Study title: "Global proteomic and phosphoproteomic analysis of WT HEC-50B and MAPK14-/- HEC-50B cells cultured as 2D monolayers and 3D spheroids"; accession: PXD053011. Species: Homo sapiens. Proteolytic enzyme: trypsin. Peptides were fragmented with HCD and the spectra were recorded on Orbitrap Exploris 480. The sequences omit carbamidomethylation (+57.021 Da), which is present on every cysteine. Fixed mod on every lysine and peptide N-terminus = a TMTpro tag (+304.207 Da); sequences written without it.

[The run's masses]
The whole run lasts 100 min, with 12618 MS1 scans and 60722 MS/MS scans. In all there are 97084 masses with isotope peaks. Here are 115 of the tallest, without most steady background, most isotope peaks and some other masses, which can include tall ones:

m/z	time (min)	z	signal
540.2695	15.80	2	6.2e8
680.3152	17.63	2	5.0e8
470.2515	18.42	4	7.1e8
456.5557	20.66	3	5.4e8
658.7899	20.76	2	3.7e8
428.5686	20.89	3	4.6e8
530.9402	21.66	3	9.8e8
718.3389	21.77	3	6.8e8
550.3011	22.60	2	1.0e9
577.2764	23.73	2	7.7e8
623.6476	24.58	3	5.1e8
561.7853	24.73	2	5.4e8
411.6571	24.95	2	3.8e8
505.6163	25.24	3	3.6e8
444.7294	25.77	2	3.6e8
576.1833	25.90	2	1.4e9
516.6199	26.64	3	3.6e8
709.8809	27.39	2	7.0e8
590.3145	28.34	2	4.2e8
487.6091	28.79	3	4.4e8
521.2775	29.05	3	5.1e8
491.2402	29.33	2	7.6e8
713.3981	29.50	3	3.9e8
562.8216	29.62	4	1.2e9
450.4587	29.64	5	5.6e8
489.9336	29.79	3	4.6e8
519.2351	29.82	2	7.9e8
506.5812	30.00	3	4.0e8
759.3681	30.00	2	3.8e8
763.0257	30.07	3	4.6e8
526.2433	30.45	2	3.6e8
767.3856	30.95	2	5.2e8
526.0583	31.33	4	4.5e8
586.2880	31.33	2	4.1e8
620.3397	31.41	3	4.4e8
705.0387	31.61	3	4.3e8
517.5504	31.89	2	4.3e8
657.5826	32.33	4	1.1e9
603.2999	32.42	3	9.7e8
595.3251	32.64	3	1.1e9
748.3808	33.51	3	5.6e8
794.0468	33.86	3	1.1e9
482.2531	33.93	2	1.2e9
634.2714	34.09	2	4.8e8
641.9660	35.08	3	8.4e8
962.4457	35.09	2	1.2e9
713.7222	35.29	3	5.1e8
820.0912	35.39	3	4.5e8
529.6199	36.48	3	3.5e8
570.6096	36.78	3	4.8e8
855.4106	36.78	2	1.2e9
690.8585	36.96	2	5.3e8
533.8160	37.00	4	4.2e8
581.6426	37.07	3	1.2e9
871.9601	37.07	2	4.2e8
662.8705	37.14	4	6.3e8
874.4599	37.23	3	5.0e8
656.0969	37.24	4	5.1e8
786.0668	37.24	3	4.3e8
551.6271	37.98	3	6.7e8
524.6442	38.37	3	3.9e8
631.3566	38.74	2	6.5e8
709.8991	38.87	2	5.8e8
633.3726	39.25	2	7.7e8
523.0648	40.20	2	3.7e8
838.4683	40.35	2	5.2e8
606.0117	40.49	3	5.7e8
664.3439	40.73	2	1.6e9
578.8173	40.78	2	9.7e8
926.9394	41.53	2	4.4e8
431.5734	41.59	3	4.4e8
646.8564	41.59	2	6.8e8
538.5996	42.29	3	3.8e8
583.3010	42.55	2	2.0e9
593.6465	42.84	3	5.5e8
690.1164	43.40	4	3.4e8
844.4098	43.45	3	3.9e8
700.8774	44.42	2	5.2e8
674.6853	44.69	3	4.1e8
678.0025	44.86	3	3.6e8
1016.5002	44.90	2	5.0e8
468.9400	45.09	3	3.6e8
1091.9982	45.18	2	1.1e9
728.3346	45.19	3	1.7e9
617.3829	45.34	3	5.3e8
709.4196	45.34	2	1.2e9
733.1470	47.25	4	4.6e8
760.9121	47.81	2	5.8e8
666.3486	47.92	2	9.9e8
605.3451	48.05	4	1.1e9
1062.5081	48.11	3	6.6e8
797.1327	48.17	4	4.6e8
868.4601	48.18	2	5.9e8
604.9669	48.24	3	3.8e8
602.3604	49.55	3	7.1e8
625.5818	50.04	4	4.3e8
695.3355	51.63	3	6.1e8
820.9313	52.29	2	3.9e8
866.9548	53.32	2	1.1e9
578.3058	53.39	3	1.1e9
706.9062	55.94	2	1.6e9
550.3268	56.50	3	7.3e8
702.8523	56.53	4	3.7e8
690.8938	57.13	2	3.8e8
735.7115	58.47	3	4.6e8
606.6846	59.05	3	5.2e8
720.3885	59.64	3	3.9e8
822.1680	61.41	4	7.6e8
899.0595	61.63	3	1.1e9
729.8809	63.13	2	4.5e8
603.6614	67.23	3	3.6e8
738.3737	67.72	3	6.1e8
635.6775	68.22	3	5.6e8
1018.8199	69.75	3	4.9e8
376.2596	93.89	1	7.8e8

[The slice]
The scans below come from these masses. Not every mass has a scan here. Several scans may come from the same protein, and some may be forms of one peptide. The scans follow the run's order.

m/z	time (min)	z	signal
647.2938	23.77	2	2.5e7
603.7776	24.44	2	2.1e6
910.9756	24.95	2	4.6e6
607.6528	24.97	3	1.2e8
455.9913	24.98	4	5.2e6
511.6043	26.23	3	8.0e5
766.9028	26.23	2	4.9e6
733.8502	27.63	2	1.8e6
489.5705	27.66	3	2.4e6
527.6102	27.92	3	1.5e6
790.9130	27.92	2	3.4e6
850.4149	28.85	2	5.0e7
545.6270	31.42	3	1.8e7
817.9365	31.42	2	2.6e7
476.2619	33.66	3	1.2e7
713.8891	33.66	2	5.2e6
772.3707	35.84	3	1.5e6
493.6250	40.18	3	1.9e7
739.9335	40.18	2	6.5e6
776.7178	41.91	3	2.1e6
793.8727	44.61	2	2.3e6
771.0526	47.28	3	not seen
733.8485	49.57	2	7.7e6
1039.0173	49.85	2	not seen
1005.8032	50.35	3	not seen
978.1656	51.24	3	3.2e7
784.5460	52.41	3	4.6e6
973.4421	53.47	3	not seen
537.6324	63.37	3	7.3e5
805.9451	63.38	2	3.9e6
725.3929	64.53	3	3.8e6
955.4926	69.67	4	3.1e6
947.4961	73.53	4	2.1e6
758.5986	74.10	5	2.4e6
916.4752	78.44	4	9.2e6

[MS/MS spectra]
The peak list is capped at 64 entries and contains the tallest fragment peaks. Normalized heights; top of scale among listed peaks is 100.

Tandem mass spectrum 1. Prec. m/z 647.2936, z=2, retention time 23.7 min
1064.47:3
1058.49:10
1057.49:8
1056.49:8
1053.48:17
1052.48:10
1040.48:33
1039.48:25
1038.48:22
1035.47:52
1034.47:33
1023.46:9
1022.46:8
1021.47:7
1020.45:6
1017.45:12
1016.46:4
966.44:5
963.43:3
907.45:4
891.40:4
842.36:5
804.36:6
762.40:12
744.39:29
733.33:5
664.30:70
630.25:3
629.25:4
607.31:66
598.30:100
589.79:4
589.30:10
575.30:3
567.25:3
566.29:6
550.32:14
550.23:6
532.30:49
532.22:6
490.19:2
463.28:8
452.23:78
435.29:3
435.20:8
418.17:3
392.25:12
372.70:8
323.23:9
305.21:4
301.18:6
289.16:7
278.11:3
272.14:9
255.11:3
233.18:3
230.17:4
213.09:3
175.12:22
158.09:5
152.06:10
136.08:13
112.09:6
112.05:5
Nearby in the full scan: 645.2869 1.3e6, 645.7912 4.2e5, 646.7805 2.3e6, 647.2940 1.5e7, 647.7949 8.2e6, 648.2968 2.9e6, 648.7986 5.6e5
Best candidate: SAS[Phospho]PDYNR
Est. probability: 99%
Close rivals: none close
From: E3 ubiquitin-protein ligase TRIP12 (TRIP12, Q14669)
Peak identities: 112.09 immonium R-NH3 | 136.08 immonium Y | 158.09 y1-NH3 | 175.12 y1 | 213.09 int. PD | 272.14 y2-NH3 | 278.11 int. YN | 289.16 y2 | 305.21 tag ion | 392.25 b1 | 435.20 y3-NH3 | 435.29 a2 | 452.23 y3 | 463.28 b2 | 490.19 int. PDYN | 532.30 b3-H3PO4 | 550.23 y4-NH3 | 567.25 y4 | 598.30 prec-H3PO4^2 | 664.30 y5 | 733.33 y6-H3PO4 | 744.39 b5-H3PO4 | 804.36 y7-H3PO4 | 842.36 b5 | 907.45 b6-H3PO4

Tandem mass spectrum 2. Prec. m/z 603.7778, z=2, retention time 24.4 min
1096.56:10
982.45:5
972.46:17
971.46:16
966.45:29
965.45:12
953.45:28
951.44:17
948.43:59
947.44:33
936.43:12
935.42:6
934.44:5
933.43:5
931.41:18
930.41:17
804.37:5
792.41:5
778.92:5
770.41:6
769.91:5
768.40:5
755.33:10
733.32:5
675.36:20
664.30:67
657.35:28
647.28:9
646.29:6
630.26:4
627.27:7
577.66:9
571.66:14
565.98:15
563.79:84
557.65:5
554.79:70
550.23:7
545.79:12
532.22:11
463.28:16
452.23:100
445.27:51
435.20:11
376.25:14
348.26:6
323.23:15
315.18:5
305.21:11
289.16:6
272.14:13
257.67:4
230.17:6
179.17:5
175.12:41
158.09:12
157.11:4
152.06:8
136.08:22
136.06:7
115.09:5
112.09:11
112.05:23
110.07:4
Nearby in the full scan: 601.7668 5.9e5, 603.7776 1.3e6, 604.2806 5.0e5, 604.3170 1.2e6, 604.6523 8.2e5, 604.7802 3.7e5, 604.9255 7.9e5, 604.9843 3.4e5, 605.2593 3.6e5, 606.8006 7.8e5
Relative to scan 1, this peptide measures about 87.03 Da lighter. The peaks in common include that scan's y1, y2, y3 and y5. Moved by the same mass: scan 1's b2 to 376.25 (b1 here), b5 to 755.33 (b4 here).
Best candidate: AS[Phospho]PDYNR
Est. probability: 99%
Close rivals: none close
From: E3 ubiquitin-protein ligase TRIP12 (TRIP12, Q14669)
Peak identities: 112.09 immonium R-NH3 | 136.08 immonium Y | 157.11 y1-H2O | 158.09 y1-NH3 | 175.12 y1 | 272.14 y2-NH3 | 289.16 y2 | 305.21 tag ion | 348.26 a1 | 376.25 b1 | 435.20 y3-NH3 | 445.27 b2-H3PO4 | 452.23 y3 | 550.23 y4-NH3 | 554.79 prec-H3PO4^2 | 646.29 y5-H2O | 647.28 y5-NH3 | 657.35 b4-H3PO4 | 664.30 y5 | 733.32 y6-H3PO4 | 755.33 b4

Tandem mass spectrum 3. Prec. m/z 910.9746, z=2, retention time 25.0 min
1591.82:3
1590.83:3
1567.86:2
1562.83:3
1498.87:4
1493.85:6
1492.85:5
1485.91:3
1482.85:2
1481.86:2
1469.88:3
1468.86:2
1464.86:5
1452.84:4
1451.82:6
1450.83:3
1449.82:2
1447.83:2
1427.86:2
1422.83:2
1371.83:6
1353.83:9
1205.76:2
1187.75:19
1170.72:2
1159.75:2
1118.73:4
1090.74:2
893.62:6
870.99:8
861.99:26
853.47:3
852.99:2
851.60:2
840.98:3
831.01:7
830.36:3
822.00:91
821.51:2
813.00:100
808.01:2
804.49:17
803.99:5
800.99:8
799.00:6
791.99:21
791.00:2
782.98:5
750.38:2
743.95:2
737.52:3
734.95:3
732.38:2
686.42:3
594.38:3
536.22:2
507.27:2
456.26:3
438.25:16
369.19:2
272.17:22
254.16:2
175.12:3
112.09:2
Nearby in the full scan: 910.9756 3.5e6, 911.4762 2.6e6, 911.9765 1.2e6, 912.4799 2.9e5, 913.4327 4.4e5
Best candidate: KRPQS[Phospho]PS[Phospho]PR
Est. probability: 99%
Close rivals: none close
From: Protein SCAF11 (SCAF11, Q99590)
Peak identities: 112.09 immonium R-NH3 | 175.12 y1 | 254.16 y2-H2O | 272.17 y2 | 438.25 y4-H3PO4 | 536.22 y4 | 594.38 b5-H3PO4^2 | 737.52 b1 | 830.36 y7-H3PO4 | 861.99 prec-H3PO4^2 | 893.62 b2 | 1090.74 a4 | 1118.73 b4 | 1187.75 b5-H3PO4 | 1451.82 b7-H3PO4

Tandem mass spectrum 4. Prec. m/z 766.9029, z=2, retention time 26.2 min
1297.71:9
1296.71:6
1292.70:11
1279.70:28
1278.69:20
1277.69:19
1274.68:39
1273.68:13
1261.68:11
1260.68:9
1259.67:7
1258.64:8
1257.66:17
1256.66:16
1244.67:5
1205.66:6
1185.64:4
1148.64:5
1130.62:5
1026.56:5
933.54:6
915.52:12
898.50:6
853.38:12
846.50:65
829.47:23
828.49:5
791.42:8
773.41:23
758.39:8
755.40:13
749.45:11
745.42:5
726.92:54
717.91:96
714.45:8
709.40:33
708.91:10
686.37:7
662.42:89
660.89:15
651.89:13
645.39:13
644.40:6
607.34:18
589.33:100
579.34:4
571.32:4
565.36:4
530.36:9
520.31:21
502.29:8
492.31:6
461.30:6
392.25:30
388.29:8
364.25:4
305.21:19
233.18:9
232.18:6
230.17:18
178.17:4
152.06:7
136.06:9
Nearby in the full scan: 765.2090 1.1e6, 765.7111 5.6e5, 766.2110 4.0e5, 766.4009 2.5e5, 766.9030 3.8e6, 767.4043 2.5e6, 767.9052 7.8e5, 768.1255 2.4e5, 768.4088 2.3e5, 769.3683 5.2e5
Best candidate: SQS[Phospho]PSPKN
Est. probability: 99%
Close rivals: none close
From: Protein SCAF11 (SCAF11, Q99590)
Peak identities: 305.21 tag ion | 364.25 a1 | 392.25 b1 | 492.31 a2 | 502.29 b2-H2O | 520.31 b2 | 530.36 int. PK | 565.36 y2 | 589.33 b3-H3PO4 | 644.40 y3-H2O | 645.39 y3-NH3 | 651.89 b7-H3PO4^2 | 662.42 y3 | 714.45 int. PSPK | 717.91 prec-H3PO4^2 | 749.45 y4 | 758.39 prec-NH3^2 | 773.41 b5-H3PO4 | 828.49 y5-H2O | 829.47 y5-NH3 | 846.50 y5 | 853.38 b5-H2O | 915.52 y6-H3PO4

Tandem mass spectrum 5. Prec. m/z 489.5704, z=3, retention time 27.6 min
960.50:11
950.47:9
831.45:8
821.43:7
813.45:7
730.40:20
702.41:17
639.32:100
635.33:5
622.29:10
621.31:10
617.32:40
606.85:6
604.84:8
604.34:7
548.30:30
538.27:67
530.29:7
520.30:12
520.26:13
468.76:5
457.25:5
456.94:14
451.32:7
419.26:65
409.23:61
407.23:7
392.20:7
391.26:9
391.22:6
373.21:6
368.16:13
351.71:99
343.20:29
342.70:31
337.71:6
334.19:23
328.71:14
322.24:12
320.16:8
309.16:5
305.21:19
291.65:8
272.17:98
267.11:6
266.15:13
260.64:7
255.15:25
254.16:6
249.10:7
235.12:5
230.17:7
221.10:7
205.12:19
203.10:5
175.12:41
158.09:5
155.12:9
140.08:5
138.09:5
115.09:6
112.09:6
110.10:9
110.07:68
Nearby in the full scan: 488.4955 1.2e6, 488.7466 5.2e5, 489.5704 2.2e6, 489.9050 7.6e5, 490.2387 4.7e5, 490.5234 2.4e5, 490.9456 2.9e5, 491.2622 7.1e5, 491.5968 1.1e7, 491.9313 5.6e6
Best candidate: NES[Phospho]LTEHPR
Est. probability: 99%
Close rivals: none close
From: Protein SCAF11 (SCAF11, Q99590)
Peak identities: 110.07 immonium H | 112.09 immonium R-NH3 | 158.09 y1-NH3 | 175.12 y1 | 205.12 y3^2 | 235.12 int. HP | 249.10 int. EH-H2O | 254.16 y2-H2O | 255.15 y2-NH3 | 260.64 y4-H2O^2 | 267.11 int. EH | 272.17 y2 | 305.21 tag ion | 320.16 y5^2 | 368.16 int. TEH | 391.22 y3-H2O | 391.26 a1 | 392.20 y3-NH3 | 409.23 y3 | 419.26 b1 | 520.26 y4-H2O | 530.29 b2-H2O | 538.27 y4 | 548.30 b2 | 617.32 b3-H3PO4 | 621.31 y5-H2O | 622.29 y5-NH3 | 639.32 y5 | 730.40 b4-H3PO4 | 821.43 y7-H3PO4 | 831.45 b5-H3PO4 | 950.47 y8-H3PO4 | 960.50 b6-H3PO4

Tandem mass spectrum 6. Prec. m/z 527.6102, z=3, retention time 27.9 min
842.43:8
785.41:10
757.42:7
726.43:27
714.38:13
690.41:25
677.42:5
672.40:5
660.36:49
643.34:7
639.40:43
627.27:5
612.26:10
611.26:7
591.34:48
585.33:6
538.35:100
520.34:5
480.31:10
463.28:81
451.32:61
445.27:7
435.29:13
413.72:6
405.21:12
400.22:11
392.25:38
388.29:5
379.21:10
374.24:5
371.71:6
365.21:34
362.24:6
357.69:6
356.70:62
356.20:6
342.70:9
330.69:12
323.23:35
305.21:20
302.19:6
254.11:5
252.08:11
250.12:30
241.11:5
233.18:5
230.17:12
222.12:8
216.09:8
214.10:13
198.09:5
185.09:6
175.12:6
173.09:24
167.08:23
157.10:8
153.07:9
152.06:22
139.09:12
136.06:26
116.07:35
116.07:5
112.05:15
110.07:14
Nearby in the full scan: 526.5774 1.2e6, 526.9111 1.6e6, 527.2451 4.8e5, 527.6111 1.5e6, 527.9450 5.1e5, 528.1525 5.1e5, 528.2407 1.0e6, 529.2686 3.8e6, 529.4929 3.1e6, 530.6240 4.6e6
Best candidate: SAQS[Phospho]PSTSK
Est. probability: 99%
Close rivals: none close
From: E3 ubiquitin-protein ligase TRIP12 (TRIP12, Q14669)
Peak identities: 157.10 int. PS-CO | 167.08 int. PS-H2O | 185.09 int. PS | 305.21 tag ion | 392.25 b1 | 435.29 a2 | 445.27 b2-H2O | 451.32 y1 | 463.28 b2 | 520.34 y2-H2O | 538.35 y2 | 591.34 b3 | 639.40 y3 | 660.36 b4-H3PO4 | 726.43 y4 | 757.42 b5-H3PO4

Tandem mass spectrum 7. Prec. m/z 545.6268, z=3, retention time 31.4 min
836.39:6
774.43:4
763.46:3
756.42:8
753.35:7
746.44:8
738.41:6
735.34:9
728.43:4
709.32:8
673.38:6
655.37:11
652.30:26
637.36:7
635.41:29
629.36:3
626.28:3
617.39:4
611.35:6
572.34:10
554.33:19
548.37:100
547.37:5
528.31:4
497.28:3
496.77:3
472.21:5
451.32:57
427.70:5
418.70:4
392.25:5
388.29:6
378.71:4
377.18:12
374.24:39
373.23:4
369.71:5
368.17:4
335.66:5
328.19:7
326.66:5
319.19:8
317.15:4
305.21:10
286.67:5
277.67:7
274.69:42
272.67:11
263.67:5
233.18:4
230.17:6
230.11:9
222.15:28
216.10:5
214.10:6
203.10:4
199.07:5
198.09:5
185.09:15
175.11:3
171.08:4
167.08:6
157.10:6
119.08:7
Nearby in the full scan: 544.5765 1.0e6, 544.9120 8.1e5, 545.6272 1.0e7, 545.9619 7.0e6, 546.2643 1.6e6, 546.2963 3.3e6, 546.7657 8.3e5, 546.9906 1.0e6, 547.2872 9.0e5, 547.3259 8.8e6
Best candidate: S[Phospho]PTTTQSPK
Est. probability: 99%
Close rivals: none close
From: E3 ubiquitin-protein ligase TRIP12 (TRIP12, Q14669)
Peak identities: 157.10 int. SP-CO | 167.08 int. SP-H2O | 175.11 int. TT-CO | 185.09 int. SP | 198.09 int. QS-H2O | 203.10 int. TT | 216.10 int. QS | 230.11 int. TQ | 274.69 y2^2 | 305.21 tag ion | 317.15 int. TQS | 373.23 y4-H2O^2 | 451.32 y1 | 472.21 b1 | 548.37 y2 | 572.34 b3-H3PO4 | 617.39 y3-H2O | 635.41 y3 | 652.30 b3-H2O | 673.38 b4-H3PO4 | 746.44 y4-NH3 | 753.35 b4-H2O | 763.46 y4 | 774.43 b5-H3PO4

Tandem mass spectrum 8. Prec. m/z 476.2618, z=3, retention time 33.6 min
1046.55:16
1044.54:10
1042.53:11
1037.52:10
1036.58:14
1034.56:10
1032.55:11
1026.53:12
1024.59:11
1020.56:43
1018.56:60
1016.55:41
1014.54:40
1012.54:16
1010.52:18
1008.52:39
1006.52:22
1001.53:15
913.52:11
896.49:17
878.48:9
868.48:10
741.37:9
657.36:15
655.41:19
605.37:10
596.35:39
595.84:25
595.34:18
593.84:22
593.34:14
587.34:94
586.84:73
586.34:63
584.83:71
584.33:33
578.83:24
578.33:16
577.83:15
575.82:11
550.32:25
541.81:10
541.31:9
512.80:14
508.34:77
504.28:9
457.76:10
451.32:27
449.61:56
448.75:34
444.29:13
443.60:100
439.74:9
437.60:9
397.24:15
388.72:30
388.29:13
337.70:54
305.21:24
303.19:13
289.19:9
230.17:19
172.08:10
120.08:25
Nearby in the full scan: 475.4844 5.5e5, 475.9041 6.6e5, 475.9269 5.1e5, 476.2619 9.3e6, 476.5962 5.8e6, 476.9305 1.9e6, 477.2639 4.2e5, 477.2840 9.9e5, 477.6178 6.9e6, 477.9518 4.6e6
Best candidate: RSGS[Phospho]FGK
Est. probability: 99%
Close rivals: none close
From: Kinesin light chain 2 (KLC2, Q9H0B6)
Peak identities: 120.08 immonium F | 303.19 b3^2 | 305.21 tag ion | 337.70 b4-H3PO4^2 | 439.74 b6-H3PO4^2 | 443.60 prec-H3PO4^3 | 451.32 y1 | 508.34 y2 | 605.37 b3 | 655.41 y3 | 868.48 y6-H3PO4 | 878.48 b6-H3PO4

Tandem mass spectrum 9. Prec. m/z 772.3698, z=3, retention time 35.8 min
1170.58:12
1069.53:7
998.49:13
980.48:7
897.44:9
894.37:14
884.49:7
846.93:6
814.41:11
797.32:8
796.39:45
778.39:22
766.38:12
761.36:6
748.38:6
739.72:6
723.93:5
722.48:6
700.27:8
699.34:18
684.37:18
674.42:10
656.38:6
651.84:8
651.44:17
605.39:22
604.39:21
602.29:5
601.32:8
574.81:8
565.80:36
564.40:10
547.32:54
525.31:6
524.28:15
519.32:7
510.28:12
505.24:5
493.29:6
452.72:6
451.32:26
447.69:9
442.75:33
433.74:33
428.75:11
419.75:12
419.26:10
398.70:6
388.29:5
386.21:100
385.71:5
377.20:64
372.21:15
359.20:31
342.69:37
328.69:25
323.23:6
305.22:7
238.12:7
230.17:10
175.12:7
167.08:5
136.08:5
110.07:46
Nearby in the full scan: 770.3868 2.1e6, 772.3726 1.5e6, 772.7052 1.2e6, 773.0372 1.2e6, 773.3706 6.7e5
Best candidate: NQHSLYTATTPPSSS[Phospho]PSR
Est. probability: 85%
Close rivals: NQHSLYTATTPPSS[Phospho]SPSR 5%
Localization is not certain.
From: TGF-beta-activated kinase 1 and MAP3K7-binding protein 3 (TAB3, Q8N5C8)
Peak identities, taking the likeliest candidate: 110.07 immonium H | 136.08 immonium Y | 175.12 y1 | 305.22 tag ion | 342.69 b3^2 | 359.20 y3 | 377.20 b4-H2O^2 | 386.21 b4^2 | 398.70 y8-H3PO4^2 | 419.26 b1 | 433.74 b5-H2O^2 | 442.75 b5^2 | 447.69 y8^2 | 519.32 a2 | 524.28 b6^2 | 547.32 b2 | 565.80 b7-H2O^2 | 574.81 b7^2 | 601.32 b8-H2O^2 | 602.29 y6-H3PO4 | 651.84 b9-H2O^2 | 656.38 a3 | 684.37 b3 | 699.34 y7-H3PO4 | 700.27 y6 | 796.39 y8-H3PO4 | 797.32 y7 | 884.49 b5 | 894.37 y8 | 897.44 y9-H3PO4 | 998.49 y10-H3PO4 | 1069.53 y11-H3PO4 | 1170.58 y12-H3PO4

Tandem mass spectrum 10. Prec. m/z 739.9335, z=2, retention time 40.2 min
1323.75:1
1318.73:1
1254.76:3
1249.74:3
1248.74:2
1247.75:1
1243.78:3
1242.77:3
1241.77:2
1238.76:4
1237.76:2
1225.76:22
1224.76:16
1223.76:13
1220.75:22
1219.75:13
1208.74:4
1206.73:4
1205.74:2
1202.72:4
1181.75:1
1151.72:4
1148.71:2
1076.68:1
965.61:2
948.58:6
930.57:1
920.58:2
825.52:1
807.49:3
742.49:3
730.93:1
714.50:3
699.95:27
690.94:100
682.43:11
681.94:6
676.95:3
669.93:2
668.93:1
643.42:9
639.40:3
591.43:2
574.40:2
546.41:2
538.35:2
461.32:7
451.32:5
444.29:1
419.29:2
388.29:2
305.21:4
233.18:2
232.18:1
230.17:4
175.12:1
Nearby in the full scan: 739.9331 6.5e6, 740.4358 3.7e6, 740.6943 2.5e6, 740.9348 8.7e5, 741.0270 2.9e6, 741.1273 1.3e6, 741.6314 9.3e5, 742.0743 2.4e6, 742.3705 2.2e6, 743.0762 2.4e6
Best candidate: RIS[Phospho]VTSK
Est. probability: 90%
Close rivals: RLS[Phospho]VTSK 10%
Leucine and isoleucine cannot be told apart here.
From: TGF-beta-activated kinase 1 and MAP3K7-binding protein 3 (TAB3, Q8N5C8) (or a close relative)
Peak identities, taking the likeliest candidate: 305.21 tag ion | 451.32 y1 | 461.32 b1 | 538.35 y2 | 546.41 a2 | 574.40 b2 | 639.40 y3 | 643.42 b3-H3PO4 | 690.94 prec-H3PO4^2 | 730.93 prec-H2O^2 | 742.49 b4-H3PO4 | 807.49 y5-H3PO4 | 920.58 y6-H3PO4 | 930.57 b6-H3PO4

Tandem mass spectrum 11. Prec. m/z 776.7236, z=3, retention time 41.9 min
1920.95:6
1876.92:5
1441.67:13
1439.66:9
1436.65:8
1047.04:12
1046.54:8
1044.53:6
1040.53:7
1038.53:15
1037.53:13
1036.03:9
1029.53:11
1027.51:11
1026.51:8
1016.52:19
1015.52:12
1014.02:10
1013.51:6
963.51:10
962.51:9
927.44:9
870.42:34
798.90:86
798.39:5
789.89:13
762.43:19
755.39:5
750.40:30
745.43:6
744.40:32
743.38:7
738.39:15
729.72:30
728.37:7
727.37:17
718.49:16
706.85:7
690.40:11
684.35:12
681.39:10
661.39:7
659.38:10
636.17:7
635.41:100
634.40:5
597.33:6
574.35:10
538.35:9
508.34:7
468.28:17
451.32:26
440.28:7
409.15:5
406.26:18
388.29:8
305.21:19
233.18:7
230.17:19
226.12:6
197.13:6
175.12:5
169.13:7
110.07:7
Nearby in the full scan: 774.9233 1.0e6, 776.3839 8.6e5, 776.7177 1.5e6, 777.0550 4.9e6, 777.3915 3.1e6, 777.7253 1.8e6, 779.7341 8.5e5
Best candidate: TPASTPVSGTPQAS[Phospho]PM[Oxidation]IER at M+1
Est. probability: 35%
Close rivals: TPASTPVSGT[Phospho]PQASPM[Oxidation]IER at M+1 20%; TPAST[Phospho]PVSGTPQASPM[Oxidation]IER at M+1 5%; TPASTPVS[Phospho]GTPQASPM[Oxidation]IER at M+1 5%; another sequence or form 35%
Localization is not certain.
From: BAR/IMD domain-containing adapter protein 2-like 1 (BAIAP2L1, Q9UHR4), if the peptide is right
Peak identities, taking the likeliest candidate: 175.12 y1 | 305.21 tag ion | 406.26 b1 | 574.35 b3 | 597.33 y5-CH4SO | 762.43 b5 | 1026.51 y9-H3PO4 | 1027.51 y9-H3PO4+i

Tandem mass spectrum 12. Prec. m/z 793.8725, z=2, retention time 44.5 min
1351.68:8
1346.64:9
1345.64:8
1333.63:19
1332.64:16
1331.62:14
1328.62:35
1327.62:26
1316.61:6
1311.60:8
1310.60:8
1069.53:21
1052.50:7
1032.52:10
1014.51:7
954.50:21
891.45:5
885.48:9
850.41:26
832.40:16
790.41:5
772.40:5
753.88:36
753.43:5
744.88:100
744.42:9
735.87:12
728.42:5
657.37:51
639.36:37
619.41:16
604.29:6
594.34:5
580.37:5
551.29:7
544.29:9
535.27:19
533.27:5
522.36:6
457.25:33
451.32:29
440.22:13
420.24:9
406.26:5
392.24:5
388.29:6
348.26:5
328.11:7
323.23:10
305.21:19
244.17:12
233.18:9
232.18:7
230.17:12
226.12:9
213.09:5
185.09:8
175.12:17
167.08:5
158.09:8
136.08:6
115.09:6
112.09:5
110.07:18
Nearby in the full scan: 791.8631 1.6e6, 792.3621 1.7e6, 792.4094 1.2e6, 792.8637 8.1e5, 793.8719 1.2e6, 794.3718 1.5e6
Best candidate: DDS[Phospho]LDLSPQGR
Est. probability: 99%
Close rivals: none close
From: E3 ubiquitin-protein ligase TRIP12 (TRIP12, Q14669)
Peak identities: 112.09 immonium R-NH3 | 158.09 y1-NH3 | 167.08 int. SP-H2O | 175.12 y1 | 185.09 int. SP | 226.12 int. PQ | 305.21 tag ion | 392.24 a1 | 420.24 b1 | 440.22 y4-NH3 | 457.25 y4 | 535.27 b2 | 544.29 y5 | 604.29 b3-H3PO4 | 639.36 y6-H2O | 657.37 y6 | 744.88 prec-H3PO4^2 | 772.40 y7 | 832.40 b5-H3PO4 | 885.48 y8 | 954.50 y9-H3PO4 | 1032.52 b7-H3PO4 | 1069.53 y10-H3PO4

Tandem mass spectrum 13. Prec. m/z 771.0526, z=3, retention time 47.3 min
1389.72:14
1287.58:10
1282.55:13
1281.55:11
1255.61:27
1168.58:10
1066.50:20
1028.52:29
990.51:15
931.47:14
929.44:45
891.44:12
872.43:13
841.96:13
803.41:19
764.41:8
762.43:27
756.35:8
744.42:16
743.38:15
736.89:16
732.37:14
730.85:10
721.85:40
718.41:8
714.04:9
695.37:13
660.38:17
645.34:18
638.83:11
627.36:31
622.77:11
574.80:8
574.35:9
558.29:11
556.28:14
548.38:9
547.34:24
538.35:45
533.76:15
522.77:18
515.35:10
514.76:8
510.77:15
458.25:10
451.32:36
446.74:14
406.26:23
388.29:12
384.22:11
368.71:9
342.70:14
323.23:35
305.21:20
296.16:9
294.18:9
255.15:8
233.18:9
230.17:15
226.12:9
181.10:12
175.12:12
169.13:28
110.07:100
Best candidate: TPASTPVSGT[Phospho]PQASPMIER
Est. probability: 90%
Close rivals: TPASTPVS[Phospho]GTPQASPMIER 5%
Localization is not certain.
From: BAR/IMD domain-containing adapter protein 2-like 1 (BAIAP2L1, Q9UHR4)
Peak identities, taking the likeliest candidate: 175.12 y1 | 305.21 tag ion | 406.26 b1 | 514.76 y9^2 | 556.28 y10-H3PO4^2 | 574.35 b3 | 645.34 y5 | 732.37 y6 | 744.42 b5-H2O | 762.43 b5 | 803.41 y7 | 931.47 y8 | 1028.52 y9 | 1168.58 y11-H3PO4 | 1255.61 y12-H3PO4

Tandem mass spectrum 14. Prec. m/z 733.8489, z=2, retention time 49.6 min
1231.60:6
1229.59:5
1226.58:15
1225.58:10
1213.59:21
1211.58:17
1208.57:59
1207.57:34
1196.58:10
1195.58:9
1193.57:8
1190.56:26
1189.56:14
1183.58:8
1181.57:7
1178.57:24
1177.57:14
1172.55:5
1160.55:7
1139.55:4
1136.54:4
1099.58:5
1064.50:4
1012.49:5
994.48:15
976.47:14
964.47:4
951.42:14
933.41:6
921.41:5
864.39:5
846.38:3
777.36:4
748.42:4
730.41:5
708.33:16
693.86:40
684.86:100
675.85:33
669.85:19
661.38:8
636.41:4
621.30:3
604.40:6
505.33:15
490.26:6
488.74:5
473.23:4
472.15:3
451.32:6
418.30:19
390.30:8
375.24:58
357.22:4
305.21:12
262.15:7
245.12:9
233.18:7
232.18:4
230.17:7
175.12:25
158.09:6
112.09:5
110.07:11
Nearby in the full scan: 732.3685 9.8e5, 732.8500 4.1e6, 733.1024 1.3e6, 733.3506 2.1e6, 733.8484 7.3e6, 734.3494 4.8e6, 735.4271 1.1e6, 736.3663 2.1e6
Best candidate: LSSS[Phospho]SMDLSR
Est. probability: 85%
Close rivals: LSS[Phospho]SSMDLSR 10%
Localization is not certain.
From: Kinesin light chain 2 (KLC2, Q9H0B6)
Peak identities, taking the likeliest candidate: 112.09 immonium R-NH3 | 158.09 y1-NH3 | 175.12 y1 | 245.12 y2-NH3 | 262.15 y2 | 305.21 tag ion | 357.22 y3-H2O | 375.24 y3 | 390.30 a1 | 418.30 b1 | 473.23 y4-NH3 | 490.26 y4 | 505.33 b2 | 621.30 y5 | 661.38 b4-H3PO4 | 684.86 prec-H3PO4^2 | 708.33 y6 | 748.42 b5-H3PO4 | 777.36 y7-H3PO4 | 864.39 y8-H3PO4 | 951.42 y9-H3PO4 | 994.48 b7-H3PO4

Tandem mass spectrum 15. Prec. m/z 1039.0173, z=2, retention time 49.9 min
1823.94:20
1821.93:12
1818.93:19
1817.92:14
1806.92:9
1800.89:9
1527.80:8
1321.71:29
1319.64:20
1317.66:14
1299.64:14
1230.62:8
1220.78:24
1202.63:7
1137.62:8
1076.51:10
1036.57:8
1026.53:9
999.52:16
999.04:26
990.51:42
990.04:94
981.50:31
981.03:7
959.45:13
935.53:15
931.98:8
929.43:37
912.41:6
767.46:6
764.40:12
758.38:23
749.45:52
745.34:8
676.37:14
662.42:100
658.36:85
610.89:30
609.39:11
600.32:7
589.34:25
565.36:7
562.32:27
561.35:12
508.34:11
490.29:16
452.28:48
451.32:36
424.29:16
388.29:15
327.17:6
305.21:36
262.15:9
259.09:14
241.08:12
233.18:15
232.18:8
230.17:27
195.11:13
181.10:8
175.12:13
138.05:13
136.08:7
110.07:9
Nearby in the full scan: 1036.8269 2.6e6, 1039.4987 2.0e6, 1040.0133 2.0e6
Best candidate: FHS[Phospho]PSTTWSPNK
Est. probability: 85%
Close rivals: another sequence or form 15%
From: Protein SCAF11 (SCAF11, Q99590)
Peak identities: 110.07 immonium H | 305.21 tag ion | 424.29 a1 | 451.32 y1 | 452.28 b1 | 561.35 a2 | 565.36 y2 | 589.34 b2 | 658.36 b3-H3PO4 | 662.42 y3 | 749.45 y4 | 764.40 y11-H3PO4^2 | 935.53 y5 | 990.04 prec-H3PO4^2 | 1036.57 y6 | 1137.62 y7 | 1230.62 b8-H3PO4 | 1317.66 b9-H3PO4 | 1321.71 y9 | 1527.80 y11-H3PO4

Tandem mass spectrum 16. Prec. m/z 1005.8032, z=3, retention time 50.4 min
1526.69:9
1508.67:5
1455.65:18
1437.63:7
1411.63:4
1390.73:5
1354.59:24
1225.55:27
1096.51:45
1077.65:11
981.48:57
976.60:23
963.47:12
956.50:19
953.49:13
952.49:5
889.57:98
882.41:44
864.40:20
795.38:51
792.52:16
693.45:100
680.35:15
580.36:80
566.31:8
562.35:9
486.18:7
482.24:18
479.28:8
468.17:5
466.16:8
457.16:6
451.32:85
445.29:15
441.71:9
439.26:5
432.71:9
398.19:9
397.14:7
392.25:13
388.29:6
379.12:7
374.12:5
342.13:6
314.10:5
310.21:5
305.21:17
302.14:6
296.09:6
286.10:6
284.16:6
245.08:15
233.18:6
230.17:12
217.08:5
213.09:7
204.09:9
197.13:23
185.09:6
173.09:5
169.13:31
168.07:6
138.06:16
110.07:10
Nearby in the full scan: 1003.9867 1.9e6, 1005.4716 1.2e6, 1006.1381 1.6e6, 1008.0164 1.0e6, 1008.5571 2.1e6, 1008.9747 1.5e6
Best candidate: SSSNDSVDEETAES[Phospho]DTSPVLEK at M+1
Est. probability: 95%
Close rivals: none close
From: Protein SCAF11 (SCAF11, Q99590)
Peak identities: 169.13 int. PV-CO | 173.09 int. TA | 185.09 int. SP | 197.13 int. PV | 217.08 int. DT | 245.08 int. DE | 284.16 int. SPV | 302.14 int. DSV | 305.21 tag ion | 310.21 int. PVL | 374.12 int. DEE | 392.25 b1 | 439.26 int. PVLE | 445.29 y5^2 | 451.32 y1 | 479.28 b2 | 562.35 y2-H2O | 566.31 b3 | 580.36 y2 | 680.35 b4 | 693.45 y3 | 792.52 y4 | 795.38 b5 | 864.40 b6-H2O | 882.41 b6 | 889.57 y5 | 953.49 a7 | 963.47 b7-H2O | 976.60 y6 | 981.48 b7 | 1077.65 y7 | 1096.51 b8 | 1225.55 b9 | 1354.59 b10 | 1390.73 y10-H3PO4 | 1437.63 b11-H2O | 1455.65 b11 | 1508.67 b12-H2O | 1526.69 b12

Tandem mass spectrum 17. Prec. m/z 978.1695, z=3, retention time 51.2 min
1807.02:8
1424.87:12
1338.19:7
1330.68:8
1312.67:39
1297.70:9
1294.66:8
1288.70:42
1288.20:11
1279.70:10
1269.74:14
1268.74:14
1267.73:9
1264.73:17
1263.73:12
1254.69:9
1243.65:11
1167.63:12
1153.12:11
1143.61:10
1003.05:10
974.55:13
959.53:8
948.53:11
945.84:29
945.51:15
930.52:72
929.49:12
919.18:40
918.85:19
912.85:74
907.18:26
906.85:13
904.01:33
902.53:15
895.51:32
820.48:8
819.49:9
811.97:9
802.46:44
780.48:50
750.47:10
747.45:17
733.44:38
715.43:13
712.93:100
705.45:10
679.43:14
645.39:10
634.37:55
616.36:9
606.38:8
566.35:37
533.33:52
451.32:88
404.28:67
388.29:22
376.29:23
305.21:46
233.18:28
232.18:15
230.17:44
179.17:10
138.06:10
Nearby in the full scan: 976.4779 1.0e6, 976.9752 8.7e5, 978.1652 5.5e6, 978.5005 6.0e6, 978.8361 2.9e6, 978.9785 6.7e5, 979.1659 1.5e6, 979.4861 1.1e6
Best candidate: VETVS[Phospho]QPSES[Phospho]PKDTIDK
Est. probability: 50%
Close rivals: VETVSQPS[Phospho]ES[Phospho]PKDTIDK 50%
Localization is not certain.
From: Protein SCAF11 (SCAF11, Q99590)
Peak identities, taking the likeliest candidate: 305.21 tag ion | 376.29 a1 | 404.28 b1 | 451.32 y1 | 533.33 b2 | 566.35 y2 | 606.38 a3 | 616.36 b3-H2O | 634.37 b3 | 645.39 int. PKD | 679.43 y3 | 705.45 a4 | 712.93 y7^2 | 715.43 b4-H2O | 733.44 b4 | 747.45 y8-H3PO4^2 | 780.48 y4 | 802.46 b5-H3PO4 | 811.97 y9-H3PO4^2 | 895.51 y5 | 904.01 y11-H3PO4^2 | 930.52 b6-H3PO4 | 945.51 prec-H3PO4^3 | 945.84 prec-H3PO4^3+i | 974.55 int. PKDTID | 1243.65 b9-H3PO4 | 1424.87 y7 | 1807.02 y11-H3PO4

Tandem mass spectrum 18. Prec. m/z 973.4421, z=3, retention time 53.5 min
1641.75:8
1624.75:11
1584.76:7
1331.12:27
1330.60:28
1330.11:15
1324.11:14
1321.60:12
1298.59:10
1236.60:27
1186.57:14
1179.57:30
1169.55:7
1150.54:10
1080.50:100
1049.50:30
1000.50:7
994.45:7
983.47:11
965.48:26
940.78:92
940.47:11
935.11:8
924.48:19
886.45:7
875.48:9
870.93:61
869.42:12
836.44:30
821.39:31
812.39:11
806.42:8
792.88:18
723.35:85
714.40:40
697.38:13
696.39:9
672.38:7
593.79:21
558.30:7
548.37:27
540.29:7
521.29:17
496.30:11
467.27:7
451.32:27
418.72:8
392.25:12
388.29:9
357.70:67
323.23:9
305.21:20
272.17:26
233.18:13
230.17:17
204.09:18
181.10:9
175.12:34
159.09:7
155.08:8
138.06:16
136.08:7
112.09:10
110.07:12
Best candidate: SESDLEDVGPTAEWNGDGSGS[Phospho]LRR
Est. probability: 50%
Close rivals: SESDLEDVGPTAEWNGDGS[Phospho]GSLRR 50%
Localization is not certain.
From: Kinesin light chain 2 (KLC2, Q9H0B6)
Peak identities, taking the likeliest candidate: 112.09 immonium R-NH3 | 155.08 int. GP | 159.09 immonium W | 175.12 y1 | 305.21 tag ion | 357.70 y7-H3PO4^2 | 392.25 b1 | 521.29 b2 | 593.79 y11-H3PO4^2 | 714.40 y7-H3PO4 | 723.35 b4 | 792.88 y15-H3PO4^2 | 812.39 y7 | 821.39 y16-H3PO4^2 | 836.44 b5 | 870.93 y17-H3PO4^2 | 886.45 y9-H3PO4 | 940.78 prec-H3PO4^3 | 965.48 b6 | 1000.50 y10-H3PO4 | 1049.50 y20-H3PO4^2 | 1080.50 b7 | 1150.54 y22-H3PO4^2 | 1179.57 b8 | 1186.57 y11-H3PO4 | 1236.60 b9 | 1584.76 y15-H3PO4

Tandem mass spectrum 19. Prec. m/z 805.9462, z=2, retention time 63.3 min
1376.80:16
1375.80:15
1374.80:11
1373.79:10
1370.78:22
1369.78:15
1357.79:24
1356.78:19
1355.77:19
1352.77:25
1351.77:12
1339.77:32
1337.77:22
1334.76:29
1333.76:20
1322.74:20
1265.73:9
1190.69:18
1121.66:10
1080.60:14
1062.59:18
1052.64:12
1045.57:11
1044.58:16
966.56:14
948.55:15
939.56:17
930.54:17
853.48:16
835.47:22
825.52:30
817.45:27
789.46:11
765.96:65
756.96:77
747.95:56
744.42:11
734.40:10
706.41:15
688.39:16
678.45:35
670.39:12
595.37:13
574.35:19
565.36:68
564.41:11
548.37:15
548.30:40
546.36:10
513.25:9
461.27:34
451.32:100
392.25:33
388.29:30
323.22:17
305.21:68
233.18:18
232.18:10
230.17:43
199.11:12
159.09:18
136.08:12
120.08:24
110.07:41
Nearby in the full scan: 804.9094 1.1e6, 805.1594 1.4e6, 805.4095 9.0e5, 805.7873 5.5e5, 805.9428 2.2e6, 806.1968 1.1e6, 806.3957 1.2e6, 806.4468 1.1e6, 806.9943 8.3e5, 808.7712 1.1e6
Best candidate: SS[Phospho]LNFLNK
Est. probability: 99%
Close rivals: none close
From: Kinesin light chain 2 (KLC2, Q9H0B6)
Peak identities: 120.08 immonium F | 305.21 tag ion | 392.25 b1 | 451.32 y1 | 461.27 b2-H3PO4 | 565.36 y2 | 574.35 b3-H3PO4 | 678.45 y3 | 688.39 b4-H3PO4 | 756.96 prec-H3PO4^2 | 825.52 y4 | 835.47 b5-H3PO4 | 939.56 y5 | 948.55 b6-H3PO4 | 1052.64 y6 | 1062.59 b7-H3PO4 | 1121.66 y7-H3PO4

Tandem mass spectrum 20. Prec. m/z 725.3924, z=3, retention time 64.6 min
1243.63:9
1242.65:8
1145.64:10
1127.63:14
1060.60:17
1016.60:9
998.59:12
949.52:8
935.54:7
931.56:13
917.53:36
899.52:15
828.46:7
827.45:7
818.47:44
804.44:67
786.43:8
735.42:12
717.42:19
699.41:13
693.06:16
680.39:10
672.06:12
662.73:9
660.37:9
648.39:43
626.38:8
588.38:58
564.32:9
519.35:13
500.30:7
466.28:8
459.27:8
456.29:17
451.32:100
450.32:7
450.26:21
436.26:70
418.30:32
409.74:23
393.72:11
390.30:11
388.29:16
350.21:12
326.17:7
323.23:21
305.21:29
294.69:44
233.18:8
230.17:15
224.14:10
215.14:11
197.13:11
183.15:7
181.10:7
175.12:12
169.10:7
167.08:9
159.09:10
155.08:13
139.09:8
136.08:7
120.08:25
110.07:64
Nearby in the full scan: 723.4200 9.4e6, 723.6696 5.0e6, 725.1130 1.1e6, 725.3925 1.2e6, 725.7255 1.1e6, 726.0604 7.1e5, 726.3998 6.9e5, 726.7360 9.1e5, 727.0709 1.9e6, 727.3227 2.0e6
Best candidate: ITESS[Phospho]LVEITEHK
Est. probability: 98%
Close rivals: none close
From: Protein SCAF11 (SCAF11, Q99590)
Peak identities: 110.07 immonium H | 197.13 int. IT-H2O | 215.14 int. IT | 294.69 y2^2 | 305.21 tag ion | 350.21 y3-H2O^2 | 390.30 a1 | 409.74 y4^2 | 418.30 b1 | 451.32 y1 | 466.28 y5^2 | 519.35 b2 | 588.38 y2 | 648.39 b3 | 699.41 y3-H2O | 717.42 y3 | 735.42 b4 | 804.44 b5-H3PO4 | 818.47 y4 | 917.53 b6-H3PO4 | 931.56 y5 | 1016.60 b7-H3PO4 | 1060.60 y6 | 1145.64 b8-H3PO4

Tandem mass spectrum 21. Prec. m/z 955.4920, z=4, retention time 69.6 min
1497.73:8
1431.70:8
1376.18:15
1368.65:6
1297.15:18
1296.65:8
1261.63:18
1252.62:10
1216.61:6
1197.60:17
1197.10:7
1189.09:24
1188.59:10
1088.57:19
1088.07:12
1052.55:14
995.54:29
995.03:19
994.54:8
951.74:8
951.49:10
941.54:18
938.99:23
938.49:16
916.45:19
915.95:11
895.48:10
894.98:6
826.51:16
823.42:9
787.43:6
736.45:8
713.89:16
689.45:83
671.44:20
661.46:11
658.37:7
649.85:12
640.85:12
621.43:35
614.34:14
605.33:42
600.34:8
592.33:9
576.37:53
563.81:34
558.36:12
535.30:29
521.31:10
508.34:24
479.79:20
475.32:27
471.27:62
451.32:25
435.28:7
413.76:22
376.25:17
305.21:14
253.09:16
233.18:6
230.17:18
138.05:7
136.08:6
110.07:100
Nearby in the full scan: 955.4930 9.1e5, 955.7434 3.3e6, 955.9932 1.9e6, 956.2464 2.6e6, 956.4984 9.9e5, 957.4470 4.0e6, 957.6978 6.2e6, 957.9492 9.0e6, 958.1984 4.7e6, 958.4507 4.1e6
Best candidate: AVTLHDQGTAQW[Dioxidation]ADLSSQFYLREEDIGK
Est. probability: 90%
Close rivals: none close
From: Ubiquitin-like modifier-activating enzyme 1 (UBA1, P22314)
Peak identities: 110.07 immonium H | 136.08 immonium Y | 253.09 int. HD | 305.21 tag ion | 376.25 b1 | 413.76 b5^2 | 451.32 y1 | 471.27 b6^2 | 475.32 b2 | 508.34 y2 | 535.30 b7^2 | 558.36 b3-H2O | 563.81 b8^2 | 576.37 b3 | 605.33 b9-H2O^2 | 614.34 b9^2 | 621.43 y3 | 640.85 b10-H2O^2 | 649.85 b10^2 | 661.46 a4 | 671.44 b4-H2O | 689.45 b4 | 713.89 b11^2 | 736.45 y4 | 787.43 y10^2 | 826.51 b5 | 894.98 y12^2 | 895.48 y12^2+i | 915.95 b14^2 | 916.45 b14^2+i | 938.49 y13^2 | 938.99 y13^2+i | 941.54 b6 | 994.54 y6 | 995.03 y14^2 | 995.54 y14^2+i | 1052.55 y15^2 | 1088.07 y16^2 | 1088.57 y16^2+i | 1252.62 y18-NH3^2 | 1296.65 y19^2 | 1297.15 y19^2+i

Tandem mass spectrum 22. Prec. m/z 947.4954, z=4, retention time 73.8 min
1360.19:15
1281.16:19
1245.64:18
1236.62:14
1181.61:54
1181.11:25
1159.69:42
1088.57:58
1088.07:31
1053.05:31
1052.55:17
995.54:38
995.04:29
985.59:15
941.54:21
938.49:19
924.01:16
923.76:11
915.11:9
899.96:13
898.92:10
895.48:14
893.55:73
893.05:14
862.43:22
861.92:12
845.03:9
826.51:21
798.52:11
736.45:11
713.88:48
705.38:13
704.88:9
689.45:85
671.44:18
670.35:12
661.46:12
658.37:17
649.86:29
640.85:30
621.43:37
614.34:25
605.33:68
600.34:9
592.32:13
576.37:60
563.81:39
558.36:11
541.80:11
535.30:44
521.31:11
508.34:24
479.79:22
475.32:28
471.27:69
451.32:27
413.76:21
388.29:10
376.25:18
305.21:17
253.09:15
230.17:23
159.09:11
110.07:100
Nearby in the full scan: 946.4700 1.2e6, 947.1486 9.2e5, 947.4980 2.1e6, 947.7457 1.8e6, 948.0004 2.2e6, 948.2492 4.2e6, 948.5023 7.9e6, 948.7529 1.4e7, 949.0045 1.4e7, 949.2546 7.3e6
Against scan 21, the neutral mass is about 31.99 Da lighter. The peaks in common include scan 21's y1, y2, y3, y4, y13^2, y14^2, y15^2 and y16^2. Shifted by that mass, divided by the ion's charge: that scan's b14^2 to 899.96.
Best candidate: AVTLHDQGTAQWADLSSQFYLREEDIGK
Est. probability: 99%
Close rivals: none close
From: Ubiquitin-like modifier-activating enzyme 1 (UBA1, P22314)
Peak identities: 110.07 immonium H | 159.09 immonium W | 253.09 int. HD | 305.21 tag ion | 376.25 b1 | 413.76 b5^2 | 451.32 y1 | 471.27 b6^2 | 475.32 b2 | 508.34 y2 | 535.30 b7^2 | 558.36 b3-H2O | 563.81 b8^2 | 576.37 b3 | 605.33 b9-H2O^2 | 614.34 b9^2 | 621.43 y3 | 640.85 b10-H2O^2 | 649.86 b10^2 | 661.46 a4 | 671.44 b4-H2O | 689.45 b4 | 704.88 b11-H2O^2 | 705.38 b11-NH3^2 | 713.88 b11^2 | 736.45 y4 | 798.52 a5 | 826.51 b5 | 899.96 b14^2 | 938.49 y13^2 | 941.54 b6 | 995.04 y14^2 | 995.54 y14^2+i | 1052.55 y15^2 | 1053.05 y15^2+i | 1088.07 y16^2 | 1088.57 y16^2+i | 1236.62 y18-NH3^2

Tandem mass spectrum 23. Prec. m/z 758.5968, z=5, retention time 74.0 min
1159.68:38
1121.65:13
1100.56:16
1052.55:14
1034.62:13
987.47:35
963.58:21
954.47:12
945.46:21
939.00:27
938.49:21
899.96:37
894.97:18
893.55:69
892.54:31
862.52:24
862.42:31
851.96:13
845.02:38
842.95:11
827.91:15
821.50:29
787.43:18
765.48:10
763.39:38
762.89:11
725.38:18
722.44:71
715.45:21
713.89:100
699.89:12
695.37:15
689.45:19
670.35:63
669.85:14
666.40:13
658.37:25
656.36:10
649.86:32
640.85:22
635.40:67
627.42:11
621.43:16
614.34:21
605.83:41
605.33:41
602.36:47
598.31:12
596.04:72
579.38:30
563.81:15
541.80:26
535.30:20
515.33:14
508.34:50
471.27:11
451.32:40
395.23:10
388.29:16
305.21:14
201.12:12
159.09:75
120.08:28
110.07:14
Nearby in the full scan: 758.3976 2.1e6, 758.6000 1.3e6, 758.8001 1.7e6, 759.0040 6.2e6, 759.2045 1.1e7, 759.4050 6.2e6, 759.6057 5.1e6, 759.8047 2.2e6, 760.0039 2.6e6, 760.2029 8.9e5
Best candidate: AVTLHDQGTAQWADLSSQFYLREEDIGK at M+2
Est. probability: 98%
Close rivals: none close
From: Ubiquitin-like modifier-activating enzyme 1 (UBA1, P22314)
Peak identities: 110.07 immonium H | 120.08 immonium F | 159.09 immonium W | 305.21 tag ion | 451.32 y1 | 471.27 b6^2 | 508.34 y2 | 535.30 b7^2 | 563.81 b8^2 | 605.33 b9-H2O^2 | 605.83 b9-H2O^2+i | 614.34 b9^2 | 621.43 y3 | 640.85 b10-H2O^2 | 649.86 b10^2 | 689.45 b4 | 713.89 b11^2 | 787.43 y10^2 | 842.95 y11-NH3^2 | 894.97 y12^2 | 899.96 b14^2 | 938.49 y13^2 | 939.00 y13^2+i | 1052.55 y15^2

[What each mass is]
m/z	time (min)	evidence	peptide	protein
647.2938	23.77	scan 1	SAS[Phospho]PDYNR	TRIP12
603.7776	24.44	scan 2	AS[Phospho]PDYNR	TRIP12
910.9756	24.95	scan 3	KRPQS[Phospho]PS[Phospho]PR	SCAF11
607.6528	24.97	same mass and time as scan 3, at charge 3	KRPQS[Phospho]PS[Phospho]PR	SCAF11
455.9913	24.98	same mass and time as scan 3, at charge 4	KRPQS[Phospho]PS[Phospho]PR	SCAF11
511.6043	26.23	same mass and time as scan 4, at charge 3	SQS[Phospho]PSPKN	SCAF11
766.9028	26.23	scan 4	SQS[Phospho]PSPKN	SCAF11
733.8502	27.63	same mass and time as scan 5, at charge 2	NES[Phospho]LTEHPR	SCAF11
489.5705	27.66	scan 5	NES[Phospho]LTEHPR	SCAF11
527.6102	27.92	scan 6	SAQS[Phospho]PSTSK	TRIP12
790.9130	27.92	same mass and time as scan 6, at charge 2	SAQS[Phospho]PSTSK	TRIP12
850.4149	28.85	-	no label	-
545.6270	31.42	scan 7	S[Phospho]PTTTQSPK	TRIP12
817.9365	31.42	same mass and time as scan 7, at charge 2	S[Phospho]PTTTQSPK	TRIP12
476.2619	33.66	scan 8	RSGS[Phospho]FGK	KLC2
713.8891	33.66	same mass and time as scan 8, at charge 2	RSGS[Phospho]FGK	KLC2
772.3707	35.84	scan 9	NQHSLYTATTPPSSS[Phospho]PSR (site uncertain)	TAB3
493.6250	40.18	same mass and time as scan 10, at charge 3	RIS[Phospho]VTSK	TAB3 (or a close relative)
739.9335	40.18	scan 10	RIS[Phospho]VTSK	TAB3 (or a close relative)
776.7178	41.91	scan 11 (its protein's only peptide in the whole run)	TPASTPVSGTPQAS[Phospho]PM[Oxidation]IER at M+1 (only a guess)	BAIAP2L1, if the peptide is right (rests on one peptide)
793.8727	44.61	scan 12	DDS[Phospho]LDLSPQGR	TRIP12
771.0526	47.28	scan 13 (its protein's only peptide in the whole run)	TPASTPVSGT[Phospho]PQASPMIER (site uncertain)	BAIAP2L1 (rests on one peptide)
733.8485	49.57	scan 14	LSSS[Phospho]SMDLSR (site uncertain)	KLC2
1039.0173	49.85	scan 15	FHS[Phospho]PSTTWSPNK	SCAF11
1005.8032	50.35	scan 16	SSSNDSVDEETAES[Phospho]DTSPVLEK at M+1	SCAF11
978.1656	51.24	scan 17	VETVS[Phospho]QPSES[Phospho]PKDTIDK (site uncertain)	SCAF11
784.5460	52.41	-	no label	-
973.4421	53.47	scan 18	SESDLEDVGPTAEWNGDGSGS[Phospho]LRR (site uncertain)	KLC2
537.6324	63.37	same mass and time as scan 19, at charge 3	SS[Phospho]LNFLNK	KLC2
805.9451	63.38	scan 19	SS[Phospho]LNFLNK	KLC2
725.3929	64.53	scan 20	ITESS[Phospho]LVEITEHK	SCAF11
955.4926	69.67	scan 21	AVTLHDQGTAQW[Dioxidation]ADLSSQFYLREEDIGK	UBA1
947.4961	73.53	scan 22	AVTLHDQGTAQWADLSSQFYLREEDIGK	UBA1
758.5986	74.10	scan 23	AVTLHDQGTAQWADLSSQFYLREEDIGK at M+2	UBA1
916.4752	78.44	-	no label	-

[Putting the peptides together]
- Scans 1, 2, 6, 7 and 12: 5 peptides of E3 ubiquitin-protein ligase TRIP12 (TRIP12, Q14669). These scans cover residues 75-82, 124-132, 985-995 and 1030-1038 of its 1992 residues.
- Scans 3, 4, 5, 15, 16, 17 and 20: 7 peptides of Protein SCAF11 (SCAF11, Q99590). These scans cover residues 400-421, 584-596, 685-693, 767-783, 794-805, 812-820 and 830-837 of its 1463 residues.
- Scans 8, 14, 18 and 19: 4 peptides of Kinesin light chain 2 (KLC2, Q9H0B6). These scans cover residues 519-548, 581-588 and 607-616 of its 622 residues.
- Scans 9 and 10: 2 peptides of TGF-beta-activated kinase 1 and MAP3K7-binding protein 3 (TAB3, Q8N5C8). These scans cover residues 395-412 and 643-649 of its 712 residues. 1 of the peptides could also come from a close relative.